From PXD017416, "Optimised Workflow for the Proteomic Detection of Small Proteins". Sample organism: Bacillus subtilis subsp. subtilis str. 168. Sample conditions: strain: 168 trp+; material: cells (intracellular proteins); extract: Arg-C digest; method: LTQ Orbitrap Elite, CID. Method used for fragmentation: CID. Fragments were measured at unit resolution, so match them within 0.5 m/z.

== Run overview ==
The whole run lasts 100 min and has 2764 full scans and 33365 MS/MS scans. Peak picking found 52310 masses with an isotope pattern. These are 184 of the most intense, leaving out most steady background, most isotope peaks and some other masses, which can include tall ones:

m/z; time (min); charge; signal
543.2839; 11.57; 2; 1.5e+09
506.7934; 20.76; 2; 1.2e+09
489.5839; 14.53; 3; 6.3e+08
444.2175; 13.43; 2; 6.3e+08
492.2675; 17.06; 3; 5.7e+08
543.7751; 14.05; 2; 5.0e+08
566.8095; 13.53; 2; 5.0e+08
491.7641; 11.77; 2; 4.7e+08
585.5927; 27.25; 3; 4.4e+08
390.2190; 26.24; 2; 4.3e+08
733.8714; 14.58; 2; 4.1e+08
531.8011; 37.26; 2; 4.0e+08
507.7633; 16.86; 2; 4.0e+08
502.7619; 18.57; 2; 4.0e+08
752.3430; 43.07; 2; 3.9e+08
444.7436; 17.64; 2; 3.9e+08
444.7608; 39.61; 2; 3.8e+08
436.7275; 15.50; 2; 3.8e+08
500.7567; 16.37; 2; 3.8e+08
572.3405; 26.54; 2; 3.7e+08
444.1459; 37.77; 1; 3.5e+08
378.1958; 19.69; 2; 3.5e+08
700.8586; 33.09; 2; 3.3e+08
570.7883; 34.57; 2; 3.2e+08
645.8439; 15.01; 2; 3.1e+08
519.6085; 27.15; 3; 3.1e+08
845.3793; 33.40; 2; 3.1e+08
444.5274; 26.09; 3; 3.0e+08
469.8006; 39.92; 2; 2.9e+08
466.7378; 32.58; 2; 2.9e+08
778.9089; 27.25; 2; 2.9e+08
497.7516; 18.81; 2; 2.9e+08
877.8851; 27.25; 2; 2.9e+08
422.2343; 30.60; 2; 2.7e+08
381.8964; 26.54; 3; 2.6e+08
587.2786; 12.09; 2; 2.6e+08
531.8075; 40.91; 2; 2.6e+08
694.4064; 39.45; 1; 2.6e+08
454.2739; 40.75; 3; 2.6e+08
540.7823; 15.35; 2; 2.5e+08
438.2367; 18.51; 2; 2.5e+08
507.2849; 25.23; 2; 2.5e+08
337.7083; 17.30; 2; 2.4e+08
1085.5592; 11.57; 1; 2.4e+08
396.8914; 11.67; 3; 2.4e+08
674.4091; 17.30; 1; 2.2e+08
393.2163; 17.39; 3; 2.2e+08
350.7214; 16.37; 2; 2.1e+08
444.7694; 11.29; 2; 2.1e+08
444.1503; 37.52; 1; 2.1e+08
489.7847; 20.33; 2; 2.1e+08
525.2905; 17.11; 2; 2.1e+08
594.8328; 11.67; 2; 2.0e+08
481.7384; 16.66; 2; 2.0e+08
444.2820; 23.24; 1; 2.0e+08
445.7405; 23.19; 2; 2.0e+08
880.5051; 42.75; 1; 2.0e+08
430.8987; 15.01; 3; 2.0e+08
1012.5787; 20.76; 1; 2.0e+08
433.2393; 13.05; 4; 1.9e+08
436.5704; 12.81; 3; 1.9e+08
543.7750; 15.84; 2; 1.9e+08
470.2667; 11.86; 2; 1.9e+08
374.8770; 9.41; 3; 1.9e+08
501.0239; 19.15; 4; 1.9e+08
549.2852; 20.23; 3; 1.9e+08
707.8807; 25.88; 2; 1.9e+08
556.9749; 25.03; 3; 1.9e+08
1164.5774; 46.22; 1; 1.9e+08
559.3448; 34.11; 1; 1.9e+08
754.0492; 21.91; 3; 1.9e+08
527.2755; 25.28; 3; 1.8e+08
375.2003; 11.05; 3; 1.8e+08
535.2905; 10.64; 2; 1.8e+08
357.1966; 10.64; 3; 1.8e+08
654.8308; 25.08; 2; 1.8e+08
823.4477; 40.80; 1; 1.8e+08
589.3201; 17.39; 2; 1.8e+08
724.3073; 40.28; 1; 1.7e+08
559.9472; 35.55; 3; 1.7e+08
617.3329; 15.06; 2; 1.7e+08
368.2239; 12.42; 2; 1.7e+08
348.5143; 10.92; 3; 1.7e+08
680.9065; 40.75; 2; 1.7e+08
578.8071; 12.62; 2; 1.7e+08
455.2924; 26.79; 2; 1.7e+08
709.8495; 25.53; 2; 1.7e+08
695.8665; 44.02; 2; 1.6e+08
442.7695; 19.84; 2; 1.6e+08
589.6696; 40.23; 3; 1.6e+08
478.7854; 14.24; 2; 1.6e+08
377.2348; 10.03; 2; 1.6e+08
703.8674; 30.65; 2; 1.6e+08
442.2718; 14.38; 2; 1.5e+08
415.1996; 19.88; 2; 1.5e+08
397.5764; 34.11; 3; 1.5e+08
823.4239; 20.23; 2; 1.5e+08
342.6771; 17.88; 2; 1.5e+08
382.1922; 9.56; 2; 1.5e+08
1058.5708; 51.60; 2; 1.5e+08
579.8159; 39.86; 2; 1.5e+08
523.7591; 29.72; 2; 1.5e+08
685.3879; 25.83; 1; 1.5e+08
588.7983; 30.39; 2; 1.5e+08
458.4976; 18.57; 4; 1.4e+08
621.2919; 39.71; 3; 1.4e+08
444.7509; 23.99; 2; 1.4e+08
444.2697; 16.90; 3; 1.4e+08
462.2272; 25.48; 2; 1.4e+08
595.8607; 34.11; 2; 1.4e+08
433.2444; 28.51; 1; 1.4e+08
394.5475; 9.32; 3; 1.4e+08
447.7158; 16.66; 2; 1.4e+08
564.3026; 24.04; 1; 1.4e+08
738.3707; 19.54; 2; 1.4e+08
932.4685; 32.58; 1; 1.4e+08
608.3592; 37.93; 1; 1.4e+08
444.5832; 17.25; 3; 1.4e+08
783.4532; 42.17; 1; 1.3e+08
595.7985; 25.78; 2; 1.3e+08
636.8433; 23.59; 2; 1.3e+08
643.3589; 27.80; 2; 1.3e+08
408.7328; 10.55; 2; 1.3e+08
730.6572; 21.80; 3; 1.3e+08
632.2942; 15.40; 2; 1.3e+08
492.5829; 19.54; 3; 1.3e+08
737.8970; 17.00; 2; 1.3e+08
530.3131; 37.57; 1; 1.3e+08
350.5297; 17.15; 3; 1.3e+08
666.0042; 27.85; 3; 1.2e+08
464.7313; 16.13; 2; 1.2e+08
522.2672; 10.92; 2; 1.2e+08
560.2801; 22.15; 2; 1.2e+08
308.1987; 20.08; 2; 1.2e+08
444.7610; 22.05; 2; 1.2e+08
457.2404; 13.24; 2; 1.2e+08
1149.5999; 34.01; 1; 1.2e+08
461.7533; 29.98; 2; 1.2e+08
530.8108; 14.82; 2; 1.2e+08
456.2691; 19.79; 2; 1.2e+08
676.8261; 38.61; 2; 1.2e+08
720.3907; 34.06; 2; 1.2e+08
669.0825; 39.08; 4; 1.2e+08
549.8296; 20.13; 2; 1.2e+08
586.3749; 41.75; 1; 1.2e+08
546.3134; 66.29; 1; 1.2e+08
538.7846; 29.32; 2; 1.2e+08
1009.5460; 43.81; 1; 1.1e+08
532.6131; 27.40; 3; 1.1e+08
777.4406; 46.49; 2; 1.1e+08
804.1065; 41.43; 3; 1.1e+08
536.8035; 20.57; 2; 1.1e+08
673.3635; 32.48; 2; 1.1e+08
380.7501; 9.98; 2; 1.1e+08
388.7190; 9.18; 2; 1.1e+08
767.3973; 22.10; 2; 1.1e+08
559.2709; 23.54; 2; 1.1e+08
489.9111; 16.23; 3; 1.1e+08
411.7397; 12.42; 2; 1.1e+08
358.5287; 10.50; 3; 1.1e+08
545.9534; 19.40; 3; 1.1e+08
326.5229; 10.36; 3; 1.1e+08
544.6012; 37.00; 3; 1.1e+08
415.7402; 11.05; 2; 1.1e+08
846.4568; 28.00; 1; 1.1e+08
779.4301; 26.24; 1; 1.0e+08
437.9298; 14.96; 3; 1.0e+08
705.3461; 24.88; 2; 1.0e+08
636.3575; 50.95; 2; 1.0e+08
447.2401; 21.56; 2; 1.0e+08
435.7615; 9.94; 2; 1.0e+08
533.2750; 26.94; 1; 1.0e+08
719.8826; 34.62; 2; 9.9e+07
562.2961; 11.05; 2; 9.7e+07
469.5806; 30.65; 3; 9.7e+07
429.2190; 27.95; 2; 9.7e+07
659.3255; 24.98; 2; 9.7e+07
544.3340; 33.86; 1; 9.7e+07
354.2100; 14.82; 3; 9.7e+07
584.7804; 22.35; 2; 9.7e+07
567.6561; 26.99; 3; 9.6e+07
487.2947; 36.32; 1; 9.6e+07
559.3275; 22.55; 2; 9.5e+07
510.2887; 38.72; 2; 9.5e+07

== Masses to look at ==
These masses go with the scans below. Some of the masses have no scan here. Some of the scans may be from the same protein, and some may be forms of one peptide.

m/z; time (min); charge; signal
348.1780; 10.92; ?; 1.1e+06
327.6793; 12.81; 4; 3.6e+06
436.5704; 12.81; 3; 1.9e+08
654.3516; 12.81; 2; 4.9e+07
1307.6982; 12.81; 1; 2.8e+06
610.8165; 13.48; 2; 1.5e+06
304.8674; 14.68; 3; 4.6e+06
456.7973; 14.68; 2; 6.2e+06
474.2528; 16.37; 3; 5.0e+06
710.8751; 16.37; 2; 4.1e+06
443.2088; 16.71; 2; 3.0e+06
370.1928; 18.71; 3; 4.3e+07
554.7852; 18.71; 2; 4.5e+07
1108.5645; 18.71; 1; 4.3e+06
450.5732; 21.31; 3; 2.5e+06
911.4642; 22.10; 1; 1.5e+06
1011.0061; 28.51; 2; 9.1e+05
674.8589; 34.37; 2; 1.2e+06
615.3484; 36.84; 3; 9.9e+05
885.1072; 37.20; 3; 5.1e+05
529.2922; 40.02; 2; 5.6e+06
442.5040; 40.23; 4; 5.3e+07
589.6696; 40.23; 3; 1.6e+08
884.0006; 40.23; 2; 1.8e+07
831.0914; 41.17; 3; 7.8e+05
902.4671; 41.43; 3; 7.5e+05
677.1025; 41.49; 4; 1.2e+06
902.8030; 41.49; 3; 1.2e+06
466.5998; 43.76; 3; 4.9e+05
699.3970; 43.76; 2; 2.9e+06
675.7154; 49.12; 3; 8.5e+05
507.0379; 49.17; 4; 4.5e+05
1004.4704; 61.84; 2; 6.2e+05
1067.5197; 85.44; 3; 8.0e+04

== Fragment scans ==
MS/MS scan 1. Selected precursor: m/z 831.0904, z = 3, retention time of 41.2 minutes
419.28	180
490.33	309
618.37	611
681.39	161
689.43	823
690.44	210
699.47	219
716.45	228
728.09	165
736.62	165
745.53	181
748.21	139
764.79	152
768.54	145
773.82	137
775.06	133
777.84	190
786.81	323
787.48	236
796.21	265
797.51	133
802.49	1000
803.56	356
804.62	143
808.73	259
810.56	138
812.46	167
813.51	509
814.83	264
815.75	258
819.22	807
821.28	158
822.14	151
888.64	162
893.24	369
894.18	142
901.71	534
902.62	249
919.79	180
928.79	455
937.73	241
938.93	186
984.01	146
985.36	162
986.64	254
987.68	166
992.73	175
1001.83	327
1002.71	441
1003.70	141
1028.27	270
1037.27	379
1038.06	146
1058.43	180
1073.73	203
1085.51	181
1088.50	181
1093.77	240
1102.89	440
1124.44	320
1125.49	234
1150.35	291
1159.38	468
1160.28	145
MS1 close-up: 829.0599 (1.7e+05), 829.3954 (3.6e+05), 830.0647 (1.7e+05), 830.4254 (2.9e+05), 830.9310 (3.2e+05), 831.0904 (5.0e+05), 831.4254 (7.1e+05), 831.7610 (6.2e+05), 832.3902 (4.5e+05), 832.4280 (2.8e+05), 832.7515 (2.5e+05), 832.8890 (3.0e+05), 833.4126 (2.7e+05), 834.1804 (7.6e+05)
Likeliest peptide: VASKTNDVAGDGTTTATVLAQAMIR (0.99)
Source protein: Chaperonin GroEL (groEL, P28598)
Fragment annotation: y3 (419.28); y4 (490.33); y5 (618.37); y6 (689.43); y6 isotope (690.44); b7 (716.45); b16^2 or y22^3 (745.53); b17^2 (796.21); b8-H2O (797.51); y7 (802.49); y18^2 (888.64); y8 (901.71); y8 isotope (902.62); b21-H2O^2 (992.73); b21^2 (1001.83); y9 (1002.71); y9 isotope (1003.70); b22-H2O^2 (1028.27); b22^2 (1037.27); y10 (1073.73); b23-H2O^2 (1093.77); b23^2 (1102.89); b24^2 (1159.38)

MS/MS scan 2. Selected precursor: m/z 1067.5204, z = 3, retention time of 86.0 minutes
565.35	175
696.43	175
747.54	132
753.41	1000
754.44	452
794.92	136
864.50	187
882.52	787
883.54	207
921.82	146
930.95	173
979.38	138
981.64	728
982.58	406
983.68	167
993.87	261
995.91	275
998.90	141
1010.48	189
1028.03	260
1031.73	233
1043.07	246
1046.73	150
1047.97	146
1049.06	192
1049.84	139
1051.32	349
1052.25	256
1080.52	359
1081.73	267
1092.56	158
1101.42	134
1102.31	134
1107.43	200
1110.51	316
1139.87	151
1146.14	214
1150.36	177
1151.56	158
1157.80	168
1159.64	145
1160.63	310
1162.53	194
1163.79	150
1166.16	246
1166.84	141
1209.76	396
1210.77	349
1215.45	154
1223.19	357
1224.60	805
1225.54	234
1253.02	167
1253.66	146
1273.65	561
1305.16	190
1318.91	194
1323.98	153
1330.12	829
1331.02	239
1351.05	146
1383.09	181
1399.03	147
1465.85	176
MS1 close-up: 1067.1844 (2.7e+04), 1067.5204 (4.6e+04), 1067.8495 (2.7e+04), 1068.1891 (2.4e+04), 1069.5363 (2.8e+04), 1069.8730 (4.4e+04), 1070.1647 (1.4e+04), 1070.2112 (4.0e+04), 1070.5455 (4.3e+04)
Likeliest peptide: no confident match

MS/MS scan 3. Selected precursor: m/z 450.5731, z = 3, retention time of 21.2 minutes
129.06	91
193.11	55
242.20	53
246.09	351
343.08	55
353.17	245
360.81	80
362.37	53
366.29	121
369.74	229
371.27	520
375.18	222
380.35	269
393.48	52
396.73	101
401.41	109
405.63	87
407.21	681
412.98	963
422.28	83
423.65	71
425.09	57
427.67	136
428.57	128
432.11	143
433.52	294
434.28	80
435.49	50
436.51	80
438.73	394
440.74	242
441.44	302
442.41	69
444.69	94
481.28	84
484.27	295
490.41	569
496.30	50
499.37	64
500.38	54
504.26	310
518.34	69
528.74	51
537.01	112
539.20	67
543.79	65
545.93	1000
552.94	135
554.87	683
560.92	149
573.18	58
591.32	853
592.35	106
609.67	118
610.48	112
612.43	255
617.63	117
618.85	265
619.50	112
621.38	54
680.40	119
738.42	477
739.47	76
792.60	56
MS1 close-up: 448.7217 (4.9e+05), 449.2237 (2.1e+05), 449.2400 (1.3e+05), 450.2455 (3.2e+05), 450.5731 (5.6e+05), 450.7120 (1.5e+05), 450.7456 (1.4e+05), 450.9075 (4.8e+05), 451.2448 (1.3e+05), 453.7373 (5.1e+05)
Likeliest peptide: [+42.0106]-AKEIKFSEEAR (0.98)
Source protein: Chaperonin GroEL (groEL, P28598)
Fragment annotation: b2 (242.20); y2 (246.09); b3-H2O (353.17); y6-H2O^2 (360.81); y6^2 (369.74); b3 (371.27); y3 (375.18); b6^2 (380.35); y10^3 (412.98); precursor-H2O^3 (444.69); b4 (484.27); y8^2 (490.41); y4 (504.26); b9-H2O^2 (543.79); b9^2 (552.94); y9^2 (554.87); y5 (591.32); y5 isotope (592.35); b5 (612.43); y10^2 (618.85); y6 (738.42); y6 isotope (739.47)

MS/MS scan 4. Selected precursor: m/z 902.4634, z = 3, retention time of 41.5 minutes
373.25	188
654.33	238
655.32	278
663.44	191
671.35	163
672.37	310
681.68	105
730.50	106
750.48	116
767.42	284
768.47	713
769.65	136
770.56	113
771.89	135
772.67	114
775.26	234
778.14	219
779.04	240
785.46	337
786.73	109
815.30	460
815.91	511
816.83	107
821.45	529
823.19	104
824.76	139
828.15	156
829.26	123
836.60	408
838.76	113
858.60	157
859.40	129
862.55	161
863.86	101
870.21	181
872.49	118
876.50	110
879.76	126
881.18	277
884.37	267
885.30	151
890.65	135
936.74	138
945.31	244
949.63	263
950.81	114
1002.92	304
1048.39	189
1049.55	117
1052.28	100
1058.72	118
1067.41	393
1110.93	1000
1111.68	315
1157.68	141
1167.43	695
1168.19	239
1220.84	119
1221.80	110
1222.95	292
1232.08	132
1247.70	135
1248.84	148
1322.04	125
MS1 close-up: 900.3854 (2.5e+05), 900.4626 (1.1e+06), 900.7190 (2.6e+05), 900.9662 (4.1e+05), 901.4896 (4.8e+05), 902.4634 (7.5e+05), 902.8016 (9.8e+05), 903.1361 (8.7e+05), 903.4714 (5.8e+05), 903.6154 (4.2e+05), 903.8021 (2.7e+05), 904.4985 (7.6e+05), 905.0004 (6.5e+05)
Likeliest peptide: MIQLSEDQIVKVTGDVSSPKGFQAK (0.99)
Source protein: Arginine biosynthesis bifunctional protein ArgJ (argJ, P36843)
Fragment annotation: b3 (373.25); b14^2 (771.89); y7 (775.26); y23^3 (821.45); y8 (862.55); y17^2 (881.18); b8 (945.31); y19^2 (1002.92); y10 (1048.39); y10 isotope (1049.55); y20^2 (1067.41); y21^2 (1110.93); b10 (1157.68); y22^2 (1167.43)

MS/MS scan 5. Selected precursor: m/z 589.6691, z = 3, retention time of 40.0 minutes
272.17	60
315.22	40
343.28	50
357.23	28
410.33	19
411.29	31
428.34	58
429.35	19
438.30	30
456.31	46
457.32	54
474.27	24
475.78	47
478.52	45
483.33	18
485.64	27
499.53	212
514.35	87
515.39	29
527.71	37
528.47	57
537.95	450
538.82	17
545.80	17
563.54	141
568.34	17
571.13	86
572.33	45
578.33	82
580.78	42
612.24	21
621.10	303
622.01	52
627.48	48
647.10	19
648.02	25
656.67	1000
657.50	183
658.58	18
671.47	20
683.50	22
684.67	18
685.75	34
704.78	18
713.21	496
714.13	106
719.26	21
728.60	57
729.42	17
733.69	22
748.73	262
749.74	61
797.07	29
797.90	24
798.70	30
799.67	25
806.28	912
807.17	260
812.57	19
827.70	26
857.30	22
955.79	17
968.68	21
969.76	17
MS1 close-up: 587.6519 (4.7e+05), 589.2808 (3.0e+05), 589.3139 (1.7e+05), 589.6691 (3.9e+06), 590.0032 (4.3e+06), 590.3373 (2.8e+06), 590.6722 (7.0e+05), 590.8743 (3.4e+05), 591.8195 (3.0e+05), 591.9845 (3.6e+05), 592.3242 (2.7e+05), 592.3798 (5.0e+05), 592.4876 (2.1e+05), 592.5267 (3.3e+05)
Likeliest peptide: GVDALADAVKVTLGPKGR (0.99)
Source protein: Chaperonin GroEL (groEL, P28598)
Fragment annotation: b3 (272.17); a4 (315.22); a5 (428.34); b5 (456.31); y4 (457.32); y9^2 (478.52); y15^3 (499.53); y5 (514.35); y5 isotope (515.39); y16^3 (537.95); y11^2 (563.54); b12^2 (571.13); y12^2 (621.10); y13^2 (656.67); y14^2 (713.21); y7 (728.60); y7 isotope (729.42); y15^2 (748.73); y16^2 (806.28); y8 (827.70)

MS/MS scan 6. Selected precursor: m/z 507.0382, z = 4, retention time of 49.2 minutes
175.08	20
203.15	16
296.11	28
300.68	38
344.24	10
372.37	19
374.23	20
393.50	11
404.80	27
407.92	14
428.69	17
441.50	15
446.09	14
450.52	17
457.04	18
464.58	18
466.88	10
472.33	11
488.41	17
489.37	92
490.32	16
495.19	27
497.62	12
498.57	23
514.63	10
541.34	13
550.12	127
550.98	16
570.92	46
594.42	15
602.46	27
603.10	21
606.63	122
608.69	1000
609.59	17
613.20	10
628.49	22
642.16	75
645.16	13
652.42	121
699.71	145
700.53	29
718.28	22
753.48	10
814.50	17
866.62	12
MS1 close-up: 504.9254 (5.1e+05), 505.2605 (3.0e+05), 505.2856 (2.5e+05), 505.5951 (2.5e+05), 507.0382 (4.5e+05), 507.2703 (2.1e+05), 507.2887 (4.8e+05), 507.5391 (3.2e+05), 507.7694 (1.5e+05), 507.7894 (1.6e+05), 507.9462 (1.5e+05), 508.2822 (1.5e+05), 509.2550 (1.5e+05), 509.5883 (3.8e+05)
Likeliest peptide: AMLRGVDALADAVKVTLGPK (0.99)
Source protein: Chaperonin GroEL (groEL, P28598)
Fragment annotation: a2 (175.08); y12^3 (404.80); y11^2 (550.12); y17^3 (570.92); y12^2 (606.63); y18^3 (608.69); b6 (628.49); y19^3 (652.42); y14^2 (699.71)

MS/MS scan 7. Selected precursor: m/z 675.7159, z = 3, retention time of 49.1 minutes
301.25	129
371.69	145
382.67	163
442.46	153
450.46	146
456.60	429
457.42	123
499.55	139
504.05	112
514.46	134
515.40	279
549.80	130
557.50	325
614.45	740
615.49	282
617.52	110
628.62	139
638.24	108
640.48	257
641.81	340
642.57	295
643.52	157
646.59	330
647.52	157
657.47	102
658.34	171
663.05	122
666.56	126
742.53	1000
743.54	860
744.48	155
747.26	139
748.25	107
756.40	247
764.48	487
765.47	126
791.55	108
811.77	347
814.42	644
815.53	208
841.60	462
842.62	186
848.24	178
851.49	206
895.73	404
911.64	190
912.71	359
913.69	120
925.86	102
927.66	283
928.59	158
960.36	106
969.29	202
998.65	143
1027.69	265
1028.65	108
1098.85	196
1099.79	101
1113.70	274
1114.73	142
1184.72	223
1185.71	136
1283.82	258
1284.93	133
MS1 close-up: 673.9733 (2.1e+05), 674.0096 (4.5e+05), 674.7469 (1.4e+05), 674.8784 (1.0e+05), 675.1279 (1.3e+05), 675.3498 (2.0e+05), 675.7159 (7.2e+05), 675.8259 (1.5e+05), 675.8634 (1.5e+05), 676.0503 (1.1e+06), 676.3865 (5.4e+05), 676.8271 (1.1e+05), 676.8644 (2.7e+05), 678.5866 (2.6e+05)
Likeliest peptide: AMLRGVDALADAVKVTLGPK (0.99)
Source protein: Chaperonin GroEL (groEL, P28598)
Fragment annotation: y3 (301.25); y10^2 (514.46); y5 (515.40); y11^2 (549.80); b11^2 (557.50); y6 (614.45); y6 isotope (615.49); y13^2 (641.81); y7 (742.53); b8 (814.42); b8 isotope (815.53); y8 (841.60); y8 isotope (842.62); y9 (912.71); y9 isotope (913.69); b9 (927.66); b9 isotope (928.59); b10 (998.65); y10 (1027.69); y10 isotope (1028.65); y11 (1098.85); y11 isotope (1099.79); b11 (1113.70); b11 isotope (1114.73); b12 (1184.72); b12 isotope (1185.71); b13 (1283.82); b13 isotope (1284.93)

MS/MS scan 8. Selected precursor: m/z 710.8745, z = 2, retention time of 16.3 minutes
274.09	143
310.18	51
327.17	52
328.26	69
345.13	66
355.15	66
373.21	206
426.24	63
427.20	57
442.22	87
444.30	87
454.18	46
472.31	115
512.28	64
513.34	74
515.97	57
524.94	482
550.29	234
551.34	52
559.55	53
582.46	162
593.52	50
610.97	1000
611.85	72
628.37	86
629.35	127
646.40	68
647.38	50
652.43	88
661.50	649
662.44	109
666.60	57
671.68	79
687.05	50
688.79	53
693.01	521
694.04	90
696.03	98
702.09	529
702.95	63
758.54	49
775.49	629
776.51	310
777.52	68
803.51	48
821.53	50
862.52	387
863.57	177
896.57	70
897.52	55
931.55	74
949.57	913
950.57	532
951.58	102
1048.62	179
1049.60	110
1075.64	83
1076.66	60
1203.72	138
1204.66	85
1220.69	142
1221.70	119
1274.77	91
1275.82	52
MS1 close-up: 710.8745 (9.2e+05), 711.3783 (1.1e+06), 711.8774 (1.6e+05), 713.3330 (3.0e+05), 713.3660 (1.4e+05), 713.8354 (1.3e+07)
Relative to scan 4, this peptide measures about 1284.63 Da lighter. Recurring here: that scan's y7, y8 and y10. Moved by the same mass, divided by the ion's charge: that scan's y22^2 to 524.94 (y10^2 here).
Likeliest peptide: VTGDVSSPKGFQAK (0.99)
Source protein: Arginine biosynthesis bifunctional protein ArgJ (argJ, P36843)
Fragment annotation: y3-H2O (328.26); a4 (345.13); b4-H2O (355.15); b4 (373.21); a5 (444.30); b5-H2O (454.18); b5 (472.31); y10^2 (524.94); y5 (550.29); y5 isotope (551.34); y11^2 (582.46); y12^2 (610.97); b7-H2O (628.37); b7 (646.40); y13-H2O^2 (652.43); y13^2 (661.50); precursor-H2O^2 (702.09); y7-NH3 (758.54); y7 (775.49); y7 isotope (776.51); y8 (862.52); y8 isotope (863.57); y9-H2O (931.55); y9 (949.57); y9 isotope (950.57); y10 (1048.62); y10 isotope (1049.60); b11 (1075.64); b11 isotope (1076.66); b12 (1203.72); b12 isotope (1204.66); y12 (1220.69); y12 isotope (1221.70); b13 (1274.77); b13 isotope (1275.82)

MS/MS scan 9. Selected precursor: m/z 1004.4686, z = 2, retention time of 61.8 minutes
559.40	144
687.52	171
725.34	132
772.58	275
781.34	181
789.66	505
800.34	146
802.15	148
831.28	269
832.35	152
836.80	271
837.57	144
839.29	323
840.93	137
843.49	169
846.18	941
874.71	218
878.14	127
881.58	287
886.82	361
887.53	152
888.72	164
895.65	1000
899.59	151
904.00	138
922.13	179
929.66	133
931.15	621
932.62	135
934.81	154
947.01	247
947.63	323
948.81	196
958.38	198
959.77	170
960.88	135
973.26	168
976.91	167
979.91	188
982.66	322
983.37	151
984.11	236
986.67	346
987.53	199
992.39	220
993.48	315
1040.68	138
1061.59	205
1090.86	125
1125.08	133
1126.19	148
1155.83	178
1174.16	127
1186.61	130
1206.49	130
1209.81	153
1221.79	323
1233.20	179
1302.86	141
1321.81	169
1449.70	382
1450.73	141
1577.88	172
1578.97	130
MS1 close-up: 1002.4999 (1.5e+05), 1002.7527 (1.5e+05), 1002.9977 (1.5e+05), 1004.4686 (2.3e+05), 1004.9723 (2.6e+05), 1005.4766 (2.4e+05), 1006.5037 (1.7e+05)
Likeliest peptide: EIELEDAFENMGAKLVAE (0.98)
Source protein: Chaperonin GroEL (groEL, P28598)
Fragment annotation: y5 (559.40); y7 (687.52); b14^2 (789.66); b7 (800.34); b15^2 (846.18); b16^2 (895.65); b17^2 or y17-H2O^2 (931.15); y9 (932.62); b8 (947.63); b8 isotope (948.81); y10 (1061.59); b11 (1321.81); b13 (1449.70); b13 isotope (1450.73); b14 (1577.88); b14 isotope (1578.97)

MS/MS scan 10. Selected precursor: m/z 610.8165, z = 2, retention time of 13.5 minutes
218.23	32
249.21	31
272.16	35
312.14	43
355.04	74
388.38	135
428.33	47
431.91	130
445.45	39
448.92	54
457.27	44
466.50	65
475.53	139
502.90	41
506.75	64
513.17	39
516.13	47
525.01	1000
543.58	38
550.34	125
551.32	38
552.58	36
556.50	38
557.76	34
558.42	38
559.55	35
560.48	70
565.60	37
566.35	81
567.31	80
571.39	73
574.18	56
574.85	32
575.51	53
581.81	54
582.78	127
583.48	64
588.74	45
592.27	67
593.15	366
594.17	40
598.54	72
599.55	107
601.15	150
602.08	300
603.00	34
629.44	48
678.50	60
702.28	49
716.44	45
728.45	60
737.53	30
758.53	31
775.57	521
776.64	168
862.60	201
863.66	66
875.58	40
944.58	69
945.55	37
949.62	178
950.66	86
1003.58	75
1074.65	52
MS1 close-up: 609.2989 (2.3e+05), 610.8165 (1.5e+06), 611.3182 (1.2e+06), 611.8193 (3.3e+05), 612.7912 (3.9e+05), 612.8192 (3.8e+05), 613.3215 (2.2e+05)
Compared with scan 8, the neutral mass is about 200.12 Da lighter. Recurring here: scan 8's y5, y7, y8, y9, y10^2 and y11^2. Shifted by that mass: that scan's b5 to 272.16 (b3 here), b11 to 875.58 (b9 here), b12 to 1003.58 (b10 here), b13 to 1074.65 (b11 here).
Likeliest peptide: GDVSSPKGFQAK (0.99)
Source protein: Arginine biosynthesis bifunctional protein ArgJ (argJ, P36843)
Fragment annotation: y2 (218.23); b3 (272.16); y7^2 (388.38); b5-H2O (428.33); y8^2 (431.91); y9^2 (475.53); y10^2 (525.01); y5 (550.34); y5 isotope (551.32); y11^2 (582.78); precursor-H2O^2 (602.08); y6 (678.50); b8 (728.45); y7-NH3 (758.53); y7 (775.57); y7 isotope (776.64); y8 (862.60); y8 isotope (863.66); b9 (875.58); y9 (949.62); y9 isotope (950.66); b10 (1003.58); b11 (1074.65)

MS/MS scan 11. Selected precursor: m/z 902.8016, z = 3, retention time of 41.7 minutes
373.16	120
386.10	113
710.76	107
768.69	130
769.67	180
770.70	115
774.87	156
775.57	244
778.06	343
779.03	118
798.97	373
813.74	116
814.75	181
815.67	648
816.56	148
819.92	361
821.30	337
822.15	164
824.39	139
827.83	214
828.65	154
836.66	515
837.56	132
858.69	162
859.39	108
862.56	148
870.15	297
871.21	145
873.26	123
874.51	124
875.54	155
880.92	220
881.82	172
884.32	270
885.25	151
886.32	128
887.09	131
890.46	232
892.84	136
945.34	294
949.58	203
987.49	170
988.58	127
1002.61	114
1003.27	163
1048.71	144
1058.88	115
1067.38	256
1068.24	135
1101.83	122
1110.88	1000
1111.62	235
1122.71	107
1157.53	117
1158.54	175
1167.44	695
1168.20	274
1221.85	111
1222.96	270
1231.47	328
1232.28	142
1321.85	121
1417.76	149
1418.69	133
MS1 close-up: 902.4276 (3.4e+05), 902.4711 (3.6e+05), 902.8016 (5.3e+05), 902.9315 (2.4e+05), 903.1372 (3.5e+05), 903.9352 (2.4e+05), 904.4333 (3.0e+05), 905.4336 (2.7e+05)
Likeliest peptide: MIQLSEDQIVKVTGDVSSPKGFQAK picked at isotope +1 (0.85) or MIQLSEDQ[+0.9840]IVKVTGDVSSPKGFQAK (0.15)
Source protein: Arginine biosynthesis bifunctional protein ArgJ (argJ, P36843)
Fragment annotation under the best match: b3 (373.16); y15^2 (774.87); y7 (775.57); y23^3 (821.30); y16^2 or b23-H2O^3 (824.39); y8 (862.56); b16-H2O^2 (870.15); y17^2 (880.92); y18^2 or b8 (945.34); y9 (949.58); y19^2 (1002.61); y10 (1048.71); y20^2 (1067.38); y21^2 (1110.88); b10 (1157.53); y22^2 (1167.44); y23^2 (1231.47); y13 (1321.85)

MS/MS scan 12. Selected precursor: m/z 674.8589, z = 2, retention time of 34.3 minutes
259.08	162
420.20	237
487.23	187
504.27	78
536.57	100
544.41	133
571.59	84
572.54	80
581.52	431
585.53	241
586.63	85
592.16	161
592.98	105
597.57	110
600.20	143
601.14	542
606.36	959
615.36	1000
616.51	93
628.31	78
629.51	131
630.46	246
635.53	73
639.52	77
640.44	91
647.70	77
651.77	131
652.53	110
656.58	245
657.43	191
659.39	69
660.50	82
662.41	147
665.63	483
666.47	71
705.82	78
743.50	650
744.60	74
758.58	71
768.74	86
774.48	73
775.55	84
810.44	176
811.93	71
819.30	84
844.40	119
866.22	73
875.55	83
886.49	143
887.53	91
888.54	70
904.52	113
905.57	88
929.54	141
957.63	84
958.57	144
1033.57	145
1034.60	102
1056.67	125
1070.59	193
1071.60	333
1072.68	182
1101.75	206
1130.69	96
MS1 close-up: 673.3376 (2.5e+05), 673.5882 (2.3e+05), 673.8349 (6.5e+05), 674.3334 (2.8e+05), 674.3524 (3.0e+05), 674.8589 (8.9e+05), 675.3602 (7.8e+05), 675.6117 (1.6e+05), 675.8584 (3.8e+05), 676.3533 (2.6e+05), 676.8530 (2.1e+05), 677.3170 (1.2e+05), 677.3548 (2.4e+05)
Likeliest peptide: KFGSPLITNDGVT (0.99)
Source protein: Chaperonin GroEL (groEL, P28598)
Fragment annotation: b4 (420.20); y5-H2O (487.23); y6 (606.36); b12^2 (615.36); b6 (630.46); precursor-H2O^2 (665.63); b7 (743.50); b7 isotope (744.60); b8 (844.40); y9 (929.54); b9 (958.57); b11 (1130.69)

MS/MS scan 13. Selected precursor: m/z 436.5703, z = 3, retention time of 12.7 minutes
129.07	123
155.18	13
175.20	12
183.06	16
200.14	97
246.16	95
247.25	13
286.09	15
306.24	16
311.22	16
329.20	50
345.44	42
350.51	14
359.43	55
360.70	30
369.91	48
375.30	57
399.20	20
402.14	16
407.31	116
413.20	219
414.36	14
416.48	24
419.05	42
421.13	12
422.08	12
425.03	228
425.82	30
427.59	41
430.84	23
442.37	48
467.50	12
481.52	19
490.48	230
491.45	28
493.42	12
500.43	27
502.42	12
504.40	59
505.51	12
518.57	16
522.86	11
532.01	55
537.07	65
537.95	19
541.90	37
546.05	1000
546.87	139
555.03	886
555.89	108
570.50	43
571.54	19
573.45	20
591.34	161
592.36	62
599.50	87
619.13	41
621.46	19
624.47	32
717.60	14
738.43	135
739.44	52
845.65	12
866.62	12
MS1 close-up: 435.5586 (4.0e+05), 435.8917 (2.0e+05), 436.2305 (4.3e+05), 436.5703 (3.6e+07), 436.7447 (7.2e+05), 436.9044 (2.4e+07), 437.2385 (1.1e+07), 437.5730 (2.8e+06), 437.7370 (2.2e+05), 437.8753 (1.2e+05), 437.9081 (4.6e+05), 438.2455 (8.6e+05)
Against scan 3, this peptide measures about 42.01 Da lighter. Recurring here: scan 3's y4, y5, y6, y6^2, y8^2, y9^2, y10^2 and y10^3. Moved by the same mass, divided by the ion's charge: scan 3's b2 to 200.14, b3 to 329.20, b4 to 442.37, b5 to 570.50, b6^2 to 359.43.
Likeliest peptide: AKEIKFSEEAR (0.99)
Source protein: Chaperonin GroEL (groEL, P28598)
Fragment annotation: b2 (200.14); y2 (246.16); b3 (329.20); b6^2 (359.43); y6^2 (369.91); y3 (375.30); y10-H2O^3 or y10-NH3^3 (407.31); y10^3 (413.20); y7-H2O^2 (425.03); precursor-H2O^3 (430.84); b4 (442.37); y8^2 (490.48); y4 (504.40); y4 isotope (505.51); b9^2 (532.01); y9-H2O^2 (546.05); y9^2 (555.03); b5 (570.50); b5 isotope (571.54); y5 (591.34); y5 isotope (592.36); y10^2 (619.13); y6 (738.43); y6 isotope (739.44)

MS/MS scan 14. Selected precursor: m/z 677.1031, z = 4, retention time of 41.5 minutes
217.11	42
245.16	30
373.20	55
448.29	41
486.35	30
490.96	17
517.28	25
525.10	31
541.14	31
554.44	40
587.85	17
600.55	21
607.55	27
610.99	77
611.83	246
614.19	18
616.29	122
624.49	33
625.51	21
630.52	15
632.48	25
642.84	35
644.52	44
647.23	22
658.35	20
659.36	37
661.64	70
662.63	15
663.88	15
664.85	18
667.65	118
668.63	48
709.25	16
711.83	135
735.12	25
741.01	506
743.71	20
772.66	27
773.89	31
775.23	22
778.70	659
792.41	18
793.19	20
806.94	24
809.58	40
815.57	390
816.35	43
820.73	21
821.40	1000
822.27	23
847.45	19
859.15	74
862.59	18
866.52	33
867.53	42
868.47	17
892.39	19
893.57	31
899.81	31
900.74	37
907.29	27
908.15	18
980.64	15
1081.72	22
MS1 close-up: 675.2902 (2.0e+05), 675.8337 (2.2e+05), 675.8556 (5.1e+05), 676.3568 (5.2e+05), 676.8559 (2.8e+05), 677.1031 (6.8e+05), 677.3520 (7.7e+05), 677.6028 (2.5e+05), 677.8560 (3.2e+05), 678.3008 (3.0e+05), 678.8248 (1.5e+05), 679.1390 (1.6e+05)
Likeliest peptide: MIQLSEDQIVKVTGDVSSPKGFQAK (0.99)
Source protein: Arginine biosynthesis bifunctional protein ArgJ (argJ, P36843)
Fragment annotation: a2 (217.11); b2 (245.16); b3 (373.20); b4 (486.35); y12^2 (610.99); y20^3 (711.83); y21^3 (741.01); y22^3 (778.70); y23^3 (821.40)

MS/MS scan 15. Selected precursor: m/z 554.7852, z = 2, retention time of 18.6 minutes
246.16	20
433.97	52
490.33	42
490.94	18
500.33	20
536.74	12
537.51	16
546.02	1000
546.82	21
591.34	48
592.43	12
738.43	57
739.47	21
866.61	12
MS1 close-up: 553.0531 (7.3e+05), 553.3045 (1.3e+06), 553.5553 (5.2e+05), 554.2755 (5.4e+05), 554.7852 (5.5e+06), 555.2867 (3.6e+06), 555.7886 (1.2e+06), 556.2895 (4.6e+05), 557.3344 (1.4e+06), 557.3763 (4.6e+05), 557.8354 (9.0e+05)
Against scan 13, the neutral mass is about 199.13 Da lighter. The peaks in common include scan 13's y2, y5 and y6.
Likeliest peptide: EIKFSEEAR (0.99)
Source protein: Chaperonin GroEL (groEL, P28598)
Fragment annotation: y2 (246.16); y7^2 (433.97); b4-H2O (500.33); precursor-H2O^2 (546.02); y5 (591.34); y5 isotope (592.43); y6 (738.43); y6 isotope (739.47)

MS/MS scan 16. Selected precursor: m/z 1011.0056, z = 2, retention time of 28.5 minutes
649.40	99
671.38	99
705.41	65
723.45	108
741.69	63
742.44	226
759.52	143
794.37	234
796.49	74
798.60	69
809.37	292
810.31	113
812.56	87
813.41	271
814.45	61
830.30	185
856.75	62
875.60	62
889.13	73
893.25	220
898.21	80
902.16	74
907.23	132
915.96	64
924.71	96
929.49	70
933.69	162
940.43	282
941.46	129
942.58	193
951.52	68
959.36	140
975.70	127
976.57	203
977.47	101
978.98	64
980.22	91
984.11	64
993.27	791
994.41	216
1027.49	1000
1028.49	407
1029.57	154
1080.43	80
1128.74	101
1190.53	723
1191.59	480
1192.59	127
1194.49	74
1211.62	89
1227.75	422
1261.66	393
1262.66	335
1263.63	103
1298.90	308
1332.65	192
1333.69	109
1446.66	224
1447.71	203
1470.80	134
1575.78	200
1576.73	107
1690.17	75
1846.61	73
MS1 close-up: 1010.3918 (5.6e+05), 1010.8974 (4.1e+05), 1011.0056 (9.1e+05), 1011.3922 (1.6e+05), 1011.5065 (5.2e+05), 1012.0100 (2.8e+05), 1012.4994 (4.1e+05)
Likeliest peptide: LVAEVASKTNDVAGDGTTTAT (0.90)
Source protein: Chaperonin GroEL (groEL, P28598)
Fragment annotation: y8-H2O (705.41); y8 (723.45); y9 (794.37); b8 (798.60); y10-H2O (875.60); y10 (893.25); b19^2 (915.96); b20^2 (951.52); b11 (1128.74); b12 (1227.75); b13 (1298.90); b15 (1470.80)

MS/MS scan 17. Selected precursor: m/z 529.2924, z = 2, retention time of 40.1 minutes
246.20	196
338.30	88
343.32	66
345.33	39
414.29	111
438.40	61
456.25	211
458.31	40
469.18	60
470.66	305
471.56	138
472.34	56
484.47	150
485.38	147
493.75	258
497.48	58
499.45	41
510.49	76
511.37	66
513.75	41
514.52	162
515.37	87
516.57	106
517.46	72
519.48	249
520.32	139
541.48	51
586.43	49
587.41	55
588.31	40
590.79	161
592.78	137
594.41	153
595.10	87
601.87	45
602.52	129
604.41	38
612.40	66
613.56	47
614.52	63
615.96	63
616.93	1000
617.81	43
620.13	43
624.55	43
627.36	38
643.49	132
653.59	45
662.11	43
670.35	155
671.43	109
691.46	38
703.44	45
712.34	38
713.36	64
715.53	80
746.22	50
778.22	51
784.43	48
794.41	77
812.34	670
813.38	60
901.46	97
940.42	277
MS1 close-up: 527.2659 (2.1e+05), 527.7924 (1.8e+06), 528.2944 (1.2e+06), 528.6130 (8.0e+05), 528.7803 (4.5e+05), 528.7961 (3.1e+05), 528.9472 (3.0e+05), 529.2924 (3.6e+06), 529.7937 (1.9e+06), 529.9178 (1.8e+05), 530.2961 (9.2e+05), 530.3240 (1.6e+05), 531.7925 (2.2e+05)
Likeliest peptide: GVDALADAVKV (0.99)
Source protein: Chaperonin GroEL (groEL, P28598)
Fragment annotation: y2 (246.20); y3 (345.33); b5 (456.25); b10^2 (470.66); b8 (713.36); y7 (715.53); a9 (784.43); b9-H2O (794.41); b9 (812.34); b9 isotope (813.38); y9 (901.46); b10 (940.42)

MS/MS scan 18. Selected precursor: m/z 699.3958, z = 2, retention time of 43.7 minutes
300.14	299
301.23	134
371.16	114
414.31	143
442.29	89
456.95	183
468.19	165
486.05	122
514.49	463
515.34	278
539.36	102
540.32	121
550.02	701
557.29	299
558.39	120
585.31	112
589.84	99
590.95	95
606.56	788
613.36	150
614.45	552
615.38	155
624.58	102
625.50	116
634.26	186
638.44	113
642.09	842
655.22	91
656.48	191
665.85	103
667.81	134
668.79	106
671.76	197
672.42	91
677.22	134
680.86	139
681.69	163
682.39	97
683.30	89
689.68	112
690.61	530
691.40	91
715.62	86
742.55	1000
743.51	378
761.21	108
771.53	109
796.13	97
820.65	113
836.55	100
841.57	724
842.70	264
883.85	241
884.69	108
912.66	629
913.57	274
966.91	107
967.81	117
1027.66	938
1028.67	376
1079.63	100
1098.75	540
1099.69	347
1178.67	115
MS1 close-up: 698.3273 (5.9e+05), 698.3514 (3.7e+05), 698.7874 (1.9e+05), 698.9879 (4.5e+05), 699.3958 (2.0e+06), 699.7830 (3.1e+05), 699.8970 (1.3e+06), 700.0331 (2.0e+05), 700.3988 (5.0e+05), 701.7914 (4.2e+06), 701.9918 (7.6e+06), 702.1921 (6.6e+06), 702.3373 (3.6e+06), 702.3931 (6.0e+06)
Against scan 7, this peptide measures about 627.35 Da lighter. Recurring here: that scan's y7, y8, y9, y10, y10^2, y11, y11^2 and y13^2. Shifted by that mass: that scan's b9 to 300.14 (b3 here), b10 to 371.16 (b4 here), b12 to 557.29 (b6 here), b13 to 656.48 (b7 here).
Likeliest peptide: DALADAVKVTLGPK (0.99)
Source protein: Chaperonin GroEL (groEL, P28598)
Fragment annotation: b3 (300.14); y3 (301.23); b4 (371.16); y4 (414.31); y9^2 (456.95); b5-H2O (468.19); y10^2 (514.49); y5 (515.34); b6-H2O (539.36); y11^2 (550.02); b6 (557.29); b6 isotope (558.39); y12^2 (606.56); y6 (614.45); y6 isotope (615.38); b7-H2O (638.44); y13^2 (642.09); b7 (656.48); precursor-H2O^2 (690.61); y7 (742.55); y7 isotope (743.51); y8 (841.57); y8 isotope (842.70); y9 (912.66); y9 isotope (913.57); y10 (1027.66); y10 isotope (1028.67); b11-H2O (1079.63); y11 (1098.75); y11 isotope (1099.69)

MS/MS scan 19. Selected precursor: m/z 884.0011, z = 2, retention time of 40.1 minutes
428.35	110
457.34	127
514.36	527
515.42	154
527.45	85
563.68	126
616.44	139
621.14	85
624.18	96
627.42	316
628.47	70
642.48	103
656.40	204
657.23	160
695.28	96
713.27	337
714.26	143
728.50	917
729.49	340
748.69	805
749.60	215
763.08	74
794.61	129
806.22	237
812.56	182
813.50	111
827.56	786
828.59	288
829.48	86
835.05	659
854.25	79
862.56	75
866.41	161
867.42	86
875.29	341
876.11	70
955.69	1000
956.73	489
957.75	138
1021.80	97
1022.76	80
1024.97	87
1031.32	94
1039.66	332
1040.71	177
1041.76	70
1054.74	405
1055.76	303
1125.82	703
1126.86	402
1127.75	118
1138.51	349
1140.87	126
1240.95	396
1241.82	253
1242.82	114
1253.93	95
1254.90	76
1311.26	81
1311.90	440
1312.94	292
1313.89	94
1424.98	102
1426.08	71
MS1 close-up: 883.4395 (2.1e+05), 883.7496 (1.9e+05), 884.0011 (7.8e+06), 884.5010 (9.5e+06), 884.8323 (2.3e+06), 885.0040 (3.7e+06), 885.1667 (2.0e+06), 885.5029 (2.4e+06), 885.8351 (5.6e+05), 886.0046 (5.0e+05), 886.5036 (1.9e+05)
Same neutral mass as scan 5, in a different charge state and at about the same time. Recurring here: that scan's y4, y5, y7, y8, y11^2, y12^2, y15^2 and y16^2.
Likeliest peptide: GVDALADAVKVTLGPKGR (0.99)
Source protein: Chaperonin GroEL (groEL, P28598)
Fragment annotation: a5 (428.35); y4 (457.34); y5 (514.36); y5 isotope (515.42); b6 (527.45); y11^2 (563.68); y12^2 (621.14); y6 (627.42); y6 isotope (628.47); b7 (642.48); b8 or y14^2 (713.27); y7 (728.50); y7 isotope (729.49); y15^2 (748.69); y16^2 (806.22); b9 (812.56); b9 isotope (813.50); y8 (827.56); y8 isotope (828.59); precursor-H2O^2 (875.29); y9 (955.69); y9 isotope (956.73); b11 (1039.66); b11 isotope (1040.71); y10 (1054.74); y10 isotope (1055.76); y11 (1125.82); y11 isotope (1126.86); y12 (1240.95); y12 isotope (1241.82); y13 (1311.90); y13 isotope (1312.94); y14 (1424.98); y14 isotope (1426.08)

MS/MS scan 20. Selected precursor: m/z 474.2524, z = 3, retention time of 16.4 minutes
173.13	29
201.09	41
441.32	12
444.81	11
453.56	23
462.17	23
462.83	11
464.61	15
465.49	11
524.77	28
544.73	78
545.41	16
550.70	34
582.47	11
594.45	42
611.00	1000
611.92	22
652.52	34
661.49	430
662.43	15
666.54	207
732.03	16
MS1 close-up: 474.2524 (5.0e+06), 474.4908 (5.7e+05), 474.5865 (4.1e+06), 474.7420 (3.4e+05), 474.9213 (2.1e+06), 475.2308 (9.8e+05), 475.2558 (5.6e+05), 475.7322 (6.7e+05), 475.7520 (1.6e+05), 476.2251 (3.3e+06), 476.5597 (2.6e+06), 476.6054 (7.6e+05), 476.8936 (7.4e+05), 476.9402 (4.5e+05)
Same neutral mass as scan 8, in a different charge state and at about the same time. Recurring here: scan 8's y10^2, y12^2 and y13^2.
Likeliest peptide: VTGDVSSPKGFQAK (0.99)
Source protein: Arginine biosynthesis bifunctional protein ArgJ (argJ, P36843)
Fragment annotation: a2 (173.13); y10^2 (524.77); y12^2 (611.00); y13-H2O^2 (652.52); y13^2 (661.49)

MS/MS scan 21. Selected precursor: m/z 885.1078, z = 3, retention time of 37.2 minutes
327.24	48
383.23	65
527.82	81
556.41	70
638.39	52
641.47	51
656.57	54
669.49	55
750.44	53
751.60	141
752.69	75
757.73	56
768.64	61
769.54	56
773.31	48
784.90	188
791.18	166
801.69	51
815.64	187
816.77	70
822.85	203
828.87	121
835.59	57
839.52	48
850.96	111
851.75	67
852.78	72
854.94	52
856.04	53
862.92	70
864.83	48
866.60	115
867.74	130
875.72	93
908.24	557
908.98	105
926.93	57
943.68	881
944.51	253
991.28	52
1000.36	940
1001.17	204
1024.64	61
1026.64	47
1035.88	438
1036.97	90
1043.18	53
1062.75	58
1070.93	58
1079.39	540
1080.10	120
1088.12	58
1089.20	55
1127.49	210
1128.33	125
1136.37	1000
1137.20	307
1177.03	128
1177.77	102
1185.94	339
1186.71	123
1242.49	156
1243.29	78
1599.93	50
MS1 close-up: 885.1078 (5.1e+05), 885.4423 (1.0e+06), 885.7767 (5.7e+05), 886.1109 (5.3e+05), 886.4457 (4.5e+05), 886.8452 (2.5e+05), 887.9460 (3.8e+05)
Likeliest peptide: AVIVNSAIANAC[+57.0215]TGEQGLKDAYTMR (0.99)
Source protein: Arginine biosynthesis bifunctional protein ArgJ (argJ, P36843)
Fragment annotation: b4 (383.23); y9^2 (527.82); a6 (556.41); b7-NH3 (638.39); y5 (641.47); y11^2 (656.57); b8-H2O (750.44); b8 (768.64); y22-H2O^3 (784.90); y14^2 (815.64); b17^2 (828.87); b9 (839.52); y15^2 (850.96); y16^2 (908.24); y17^2 (943.68); y18^2 (1000.36); b11 (1024.64); y19-H2O^2 (1026.64); y19^2 (1035.88); y20^2 (1079.39); y21-NH3^2 or y21-H2O^2 (1127.49); y21^2 (1136.37); y22-NH3^2 or y22-H2O^2 (1177.03); y22^2 (1185.94); y23^2 (1242.49); b16 (1599.93)

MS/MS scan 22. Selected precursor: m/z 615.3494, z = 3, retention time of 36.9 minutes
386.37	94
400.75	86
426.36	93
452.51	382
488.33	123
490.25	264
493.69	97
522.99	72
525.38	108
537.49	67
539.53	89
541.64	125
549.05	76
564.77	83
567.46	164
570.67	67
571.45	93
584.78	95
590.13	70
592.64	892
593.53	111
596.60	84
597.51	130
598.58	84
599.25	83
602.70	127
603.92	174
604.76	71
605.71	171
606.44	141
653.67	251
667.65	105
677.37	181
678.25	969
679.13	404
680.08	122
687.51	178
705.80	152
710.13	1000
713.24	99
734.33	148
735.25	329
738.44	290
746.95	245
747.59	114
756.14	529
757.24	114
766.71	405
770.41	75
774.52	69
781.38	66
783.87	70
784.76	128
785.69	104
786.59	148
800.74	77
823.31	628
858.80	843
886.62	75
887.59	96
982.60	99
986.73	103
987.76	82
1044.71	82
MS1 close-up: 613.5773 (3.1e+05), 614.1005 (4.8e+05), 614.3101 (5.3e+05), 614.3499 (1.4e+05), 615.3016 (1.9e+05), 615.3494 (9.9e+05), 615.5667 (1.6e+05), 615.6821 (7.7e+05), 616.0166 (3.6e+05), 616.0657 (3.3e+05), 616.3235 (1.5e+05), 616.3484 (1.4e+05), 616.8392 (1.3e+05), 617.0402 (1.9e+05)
Likeliest peptide: KALLLTC[+57.0215]EDLAKEIAR (0.99)
Source protein: Arginine biosynthesis bifunctional protein ArgJ (argJ, P36843)
Fragment annotation: b7^2 or y7^2 (400.75); b4 (426.36); y4 (488.33); b5 (539.53); y14^3 (549.05); y10^2 (602.70); y11^2 (653.67); y6 (687.51); y12^2 (710.13); y13^2 (766.71); y14^2 (823.31); y15^2 (858.80); y9 or b9 (1044.71)

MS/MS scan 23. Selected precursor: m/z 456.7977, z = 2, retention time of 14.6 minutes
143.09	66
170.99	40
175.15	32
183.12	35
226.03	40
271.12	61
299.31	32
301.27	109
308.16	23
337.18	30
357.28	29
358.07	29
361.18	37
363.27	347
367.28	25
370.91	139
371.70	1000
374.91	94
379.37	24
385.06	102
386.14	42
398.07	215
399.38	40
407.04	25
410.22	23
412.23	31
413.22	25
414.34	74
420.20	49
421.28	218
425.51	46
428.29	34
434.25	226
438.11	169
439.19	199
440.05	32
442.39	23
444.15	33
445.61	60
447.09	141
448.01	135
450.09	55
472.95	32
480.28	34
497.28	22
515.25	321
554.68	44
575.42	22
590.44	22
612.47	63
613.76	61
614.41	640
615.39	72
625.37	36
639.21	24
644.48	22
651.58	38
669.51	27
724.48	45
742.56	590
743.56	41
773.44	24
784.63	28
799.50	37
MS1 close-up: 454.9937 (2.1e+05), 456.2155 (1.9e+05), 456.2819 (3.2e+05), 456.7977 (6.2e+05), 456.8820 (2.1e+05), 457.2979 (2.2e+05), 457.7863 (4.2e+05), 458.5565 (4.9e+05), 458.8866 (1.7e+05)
Compared with scan 18, the neutral mass is about 485.20 Da lighter. The peaks in common include that scan's y3, y4, y5, y6 and y7.
Likeliest peptide: AVKVTLGPK (0.99)
Source protein: Chaperonin GroEL (groEL, P28598)
Fragment annotation: a2 (143.09); b3 (299.31); y3 (301.27); y7^2 (371.70); b8-H2O^2 (374.91); y4 (414.34); y8^2 (421.28); y5 (515.25); b6 (612.47); y6 (614.41); y6 isotope (615.39); b7 (669.51); y7-H2O (724.48); y7 (742.56); y7 isotope (743.56)

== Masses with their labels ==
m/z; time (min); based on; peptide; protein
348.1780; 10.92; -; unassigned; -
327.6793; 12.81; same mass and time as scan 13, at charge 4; AKEIKFSEEAR; groEL
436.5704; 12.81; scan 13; AKEIKFSEEAR; groEL
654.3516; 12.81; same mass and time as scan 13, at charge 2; AKEIKFSEEAR; groEL
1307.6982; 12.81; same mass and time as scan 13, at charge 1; AKEIKFSEEAR; groEL
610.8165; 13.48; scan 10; GDVSSPKGFQAK; argJ
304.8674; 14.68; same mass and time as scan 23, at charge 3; AVKVTLGPK; groEL
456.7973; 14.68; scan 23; AVKVTLGPK; groEL
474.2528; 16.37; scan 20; VTGDVSSPKGFQAK; argJ
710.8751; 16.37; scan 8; VTGDVSSPKGFQAK; argJ
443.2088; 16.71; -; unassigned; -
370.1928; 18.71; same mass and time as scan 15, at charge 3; EIKFSEEAR; groEL
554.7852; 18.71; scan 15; EIKFSEEAR; groEL
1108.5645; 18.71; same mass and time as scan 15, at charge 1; EIKFSEEAR; groEL
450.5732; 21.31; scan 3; [+42.0106]-AKEIKFSEEAR; groEL
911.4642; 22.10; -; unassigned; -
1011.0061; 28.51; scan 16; LVAEVASKTNDVAGDGTTTAT; groEL
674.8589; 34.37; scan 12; KFGSPLITNDGVT; groEL
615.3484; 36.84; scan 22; KALLLTC[+57.0215]EDLAKEIAR; argJ
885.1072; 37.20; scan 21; AVIVNSAIANAC[+57.0215]TGEQGLKDAYTMR; argJ
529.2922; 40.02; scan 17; GVDALADAVKV; groEL
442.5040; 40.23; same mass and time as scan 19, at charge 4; GVDALADAVKVTLGPKGR; groEL
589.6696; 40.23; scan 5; GVDALADAVKVTLGPKGR; groEL
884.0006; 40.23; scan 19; GVDALADAVKVTLGPKGR; groEL
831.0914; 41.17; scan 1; VASKTNDVAGDGTTTATVLAQAMIR; groEL
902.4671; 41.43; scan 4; MIQLSEDQIVKVTGDVSSPKGFQAK; argJ
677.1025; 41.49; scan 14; MIQLSEDQIVKVTGDVSSPKGFQAK; argJ
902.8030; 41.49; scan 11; MIQLSEDQIVKVTGDVSSPKGFQAK picked at isotope +1; argJ
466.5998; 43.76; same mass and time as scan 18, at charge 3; DALADAVKVTLGPK; groEL
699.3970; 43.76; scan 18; DALADAVKVTLGPK; groEL
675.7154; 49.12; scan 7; AMLRGVDALADAVKVTLGPK; groEL
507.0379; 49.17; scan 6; AMLRGVDALADAVKVTLGPK; groEL
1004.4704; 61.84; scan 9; EIELEDAFENMGAKLVAE; groEL
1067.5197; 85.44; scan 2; unassigned; -

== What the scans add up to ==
- Scans 1, 3, 5, 6, 7, 9, 12, 13, 15, 16, 17, 18, 19 and 23: 11 peptides of Chaperonin GroEL (groEL, P28598). These scans cover residues 2-12, 14-35, 42-54 and 58-100 of its 544 residues.
- Scans 4, 8, 10, 11, 14, 20, 21 and 22: 5 peptides of Arginine biosynthesis bifunctional protein ArgJ (argJ, P36843). These scans cover residues 1-25, 78-102 and 261-276 of its 406 residues.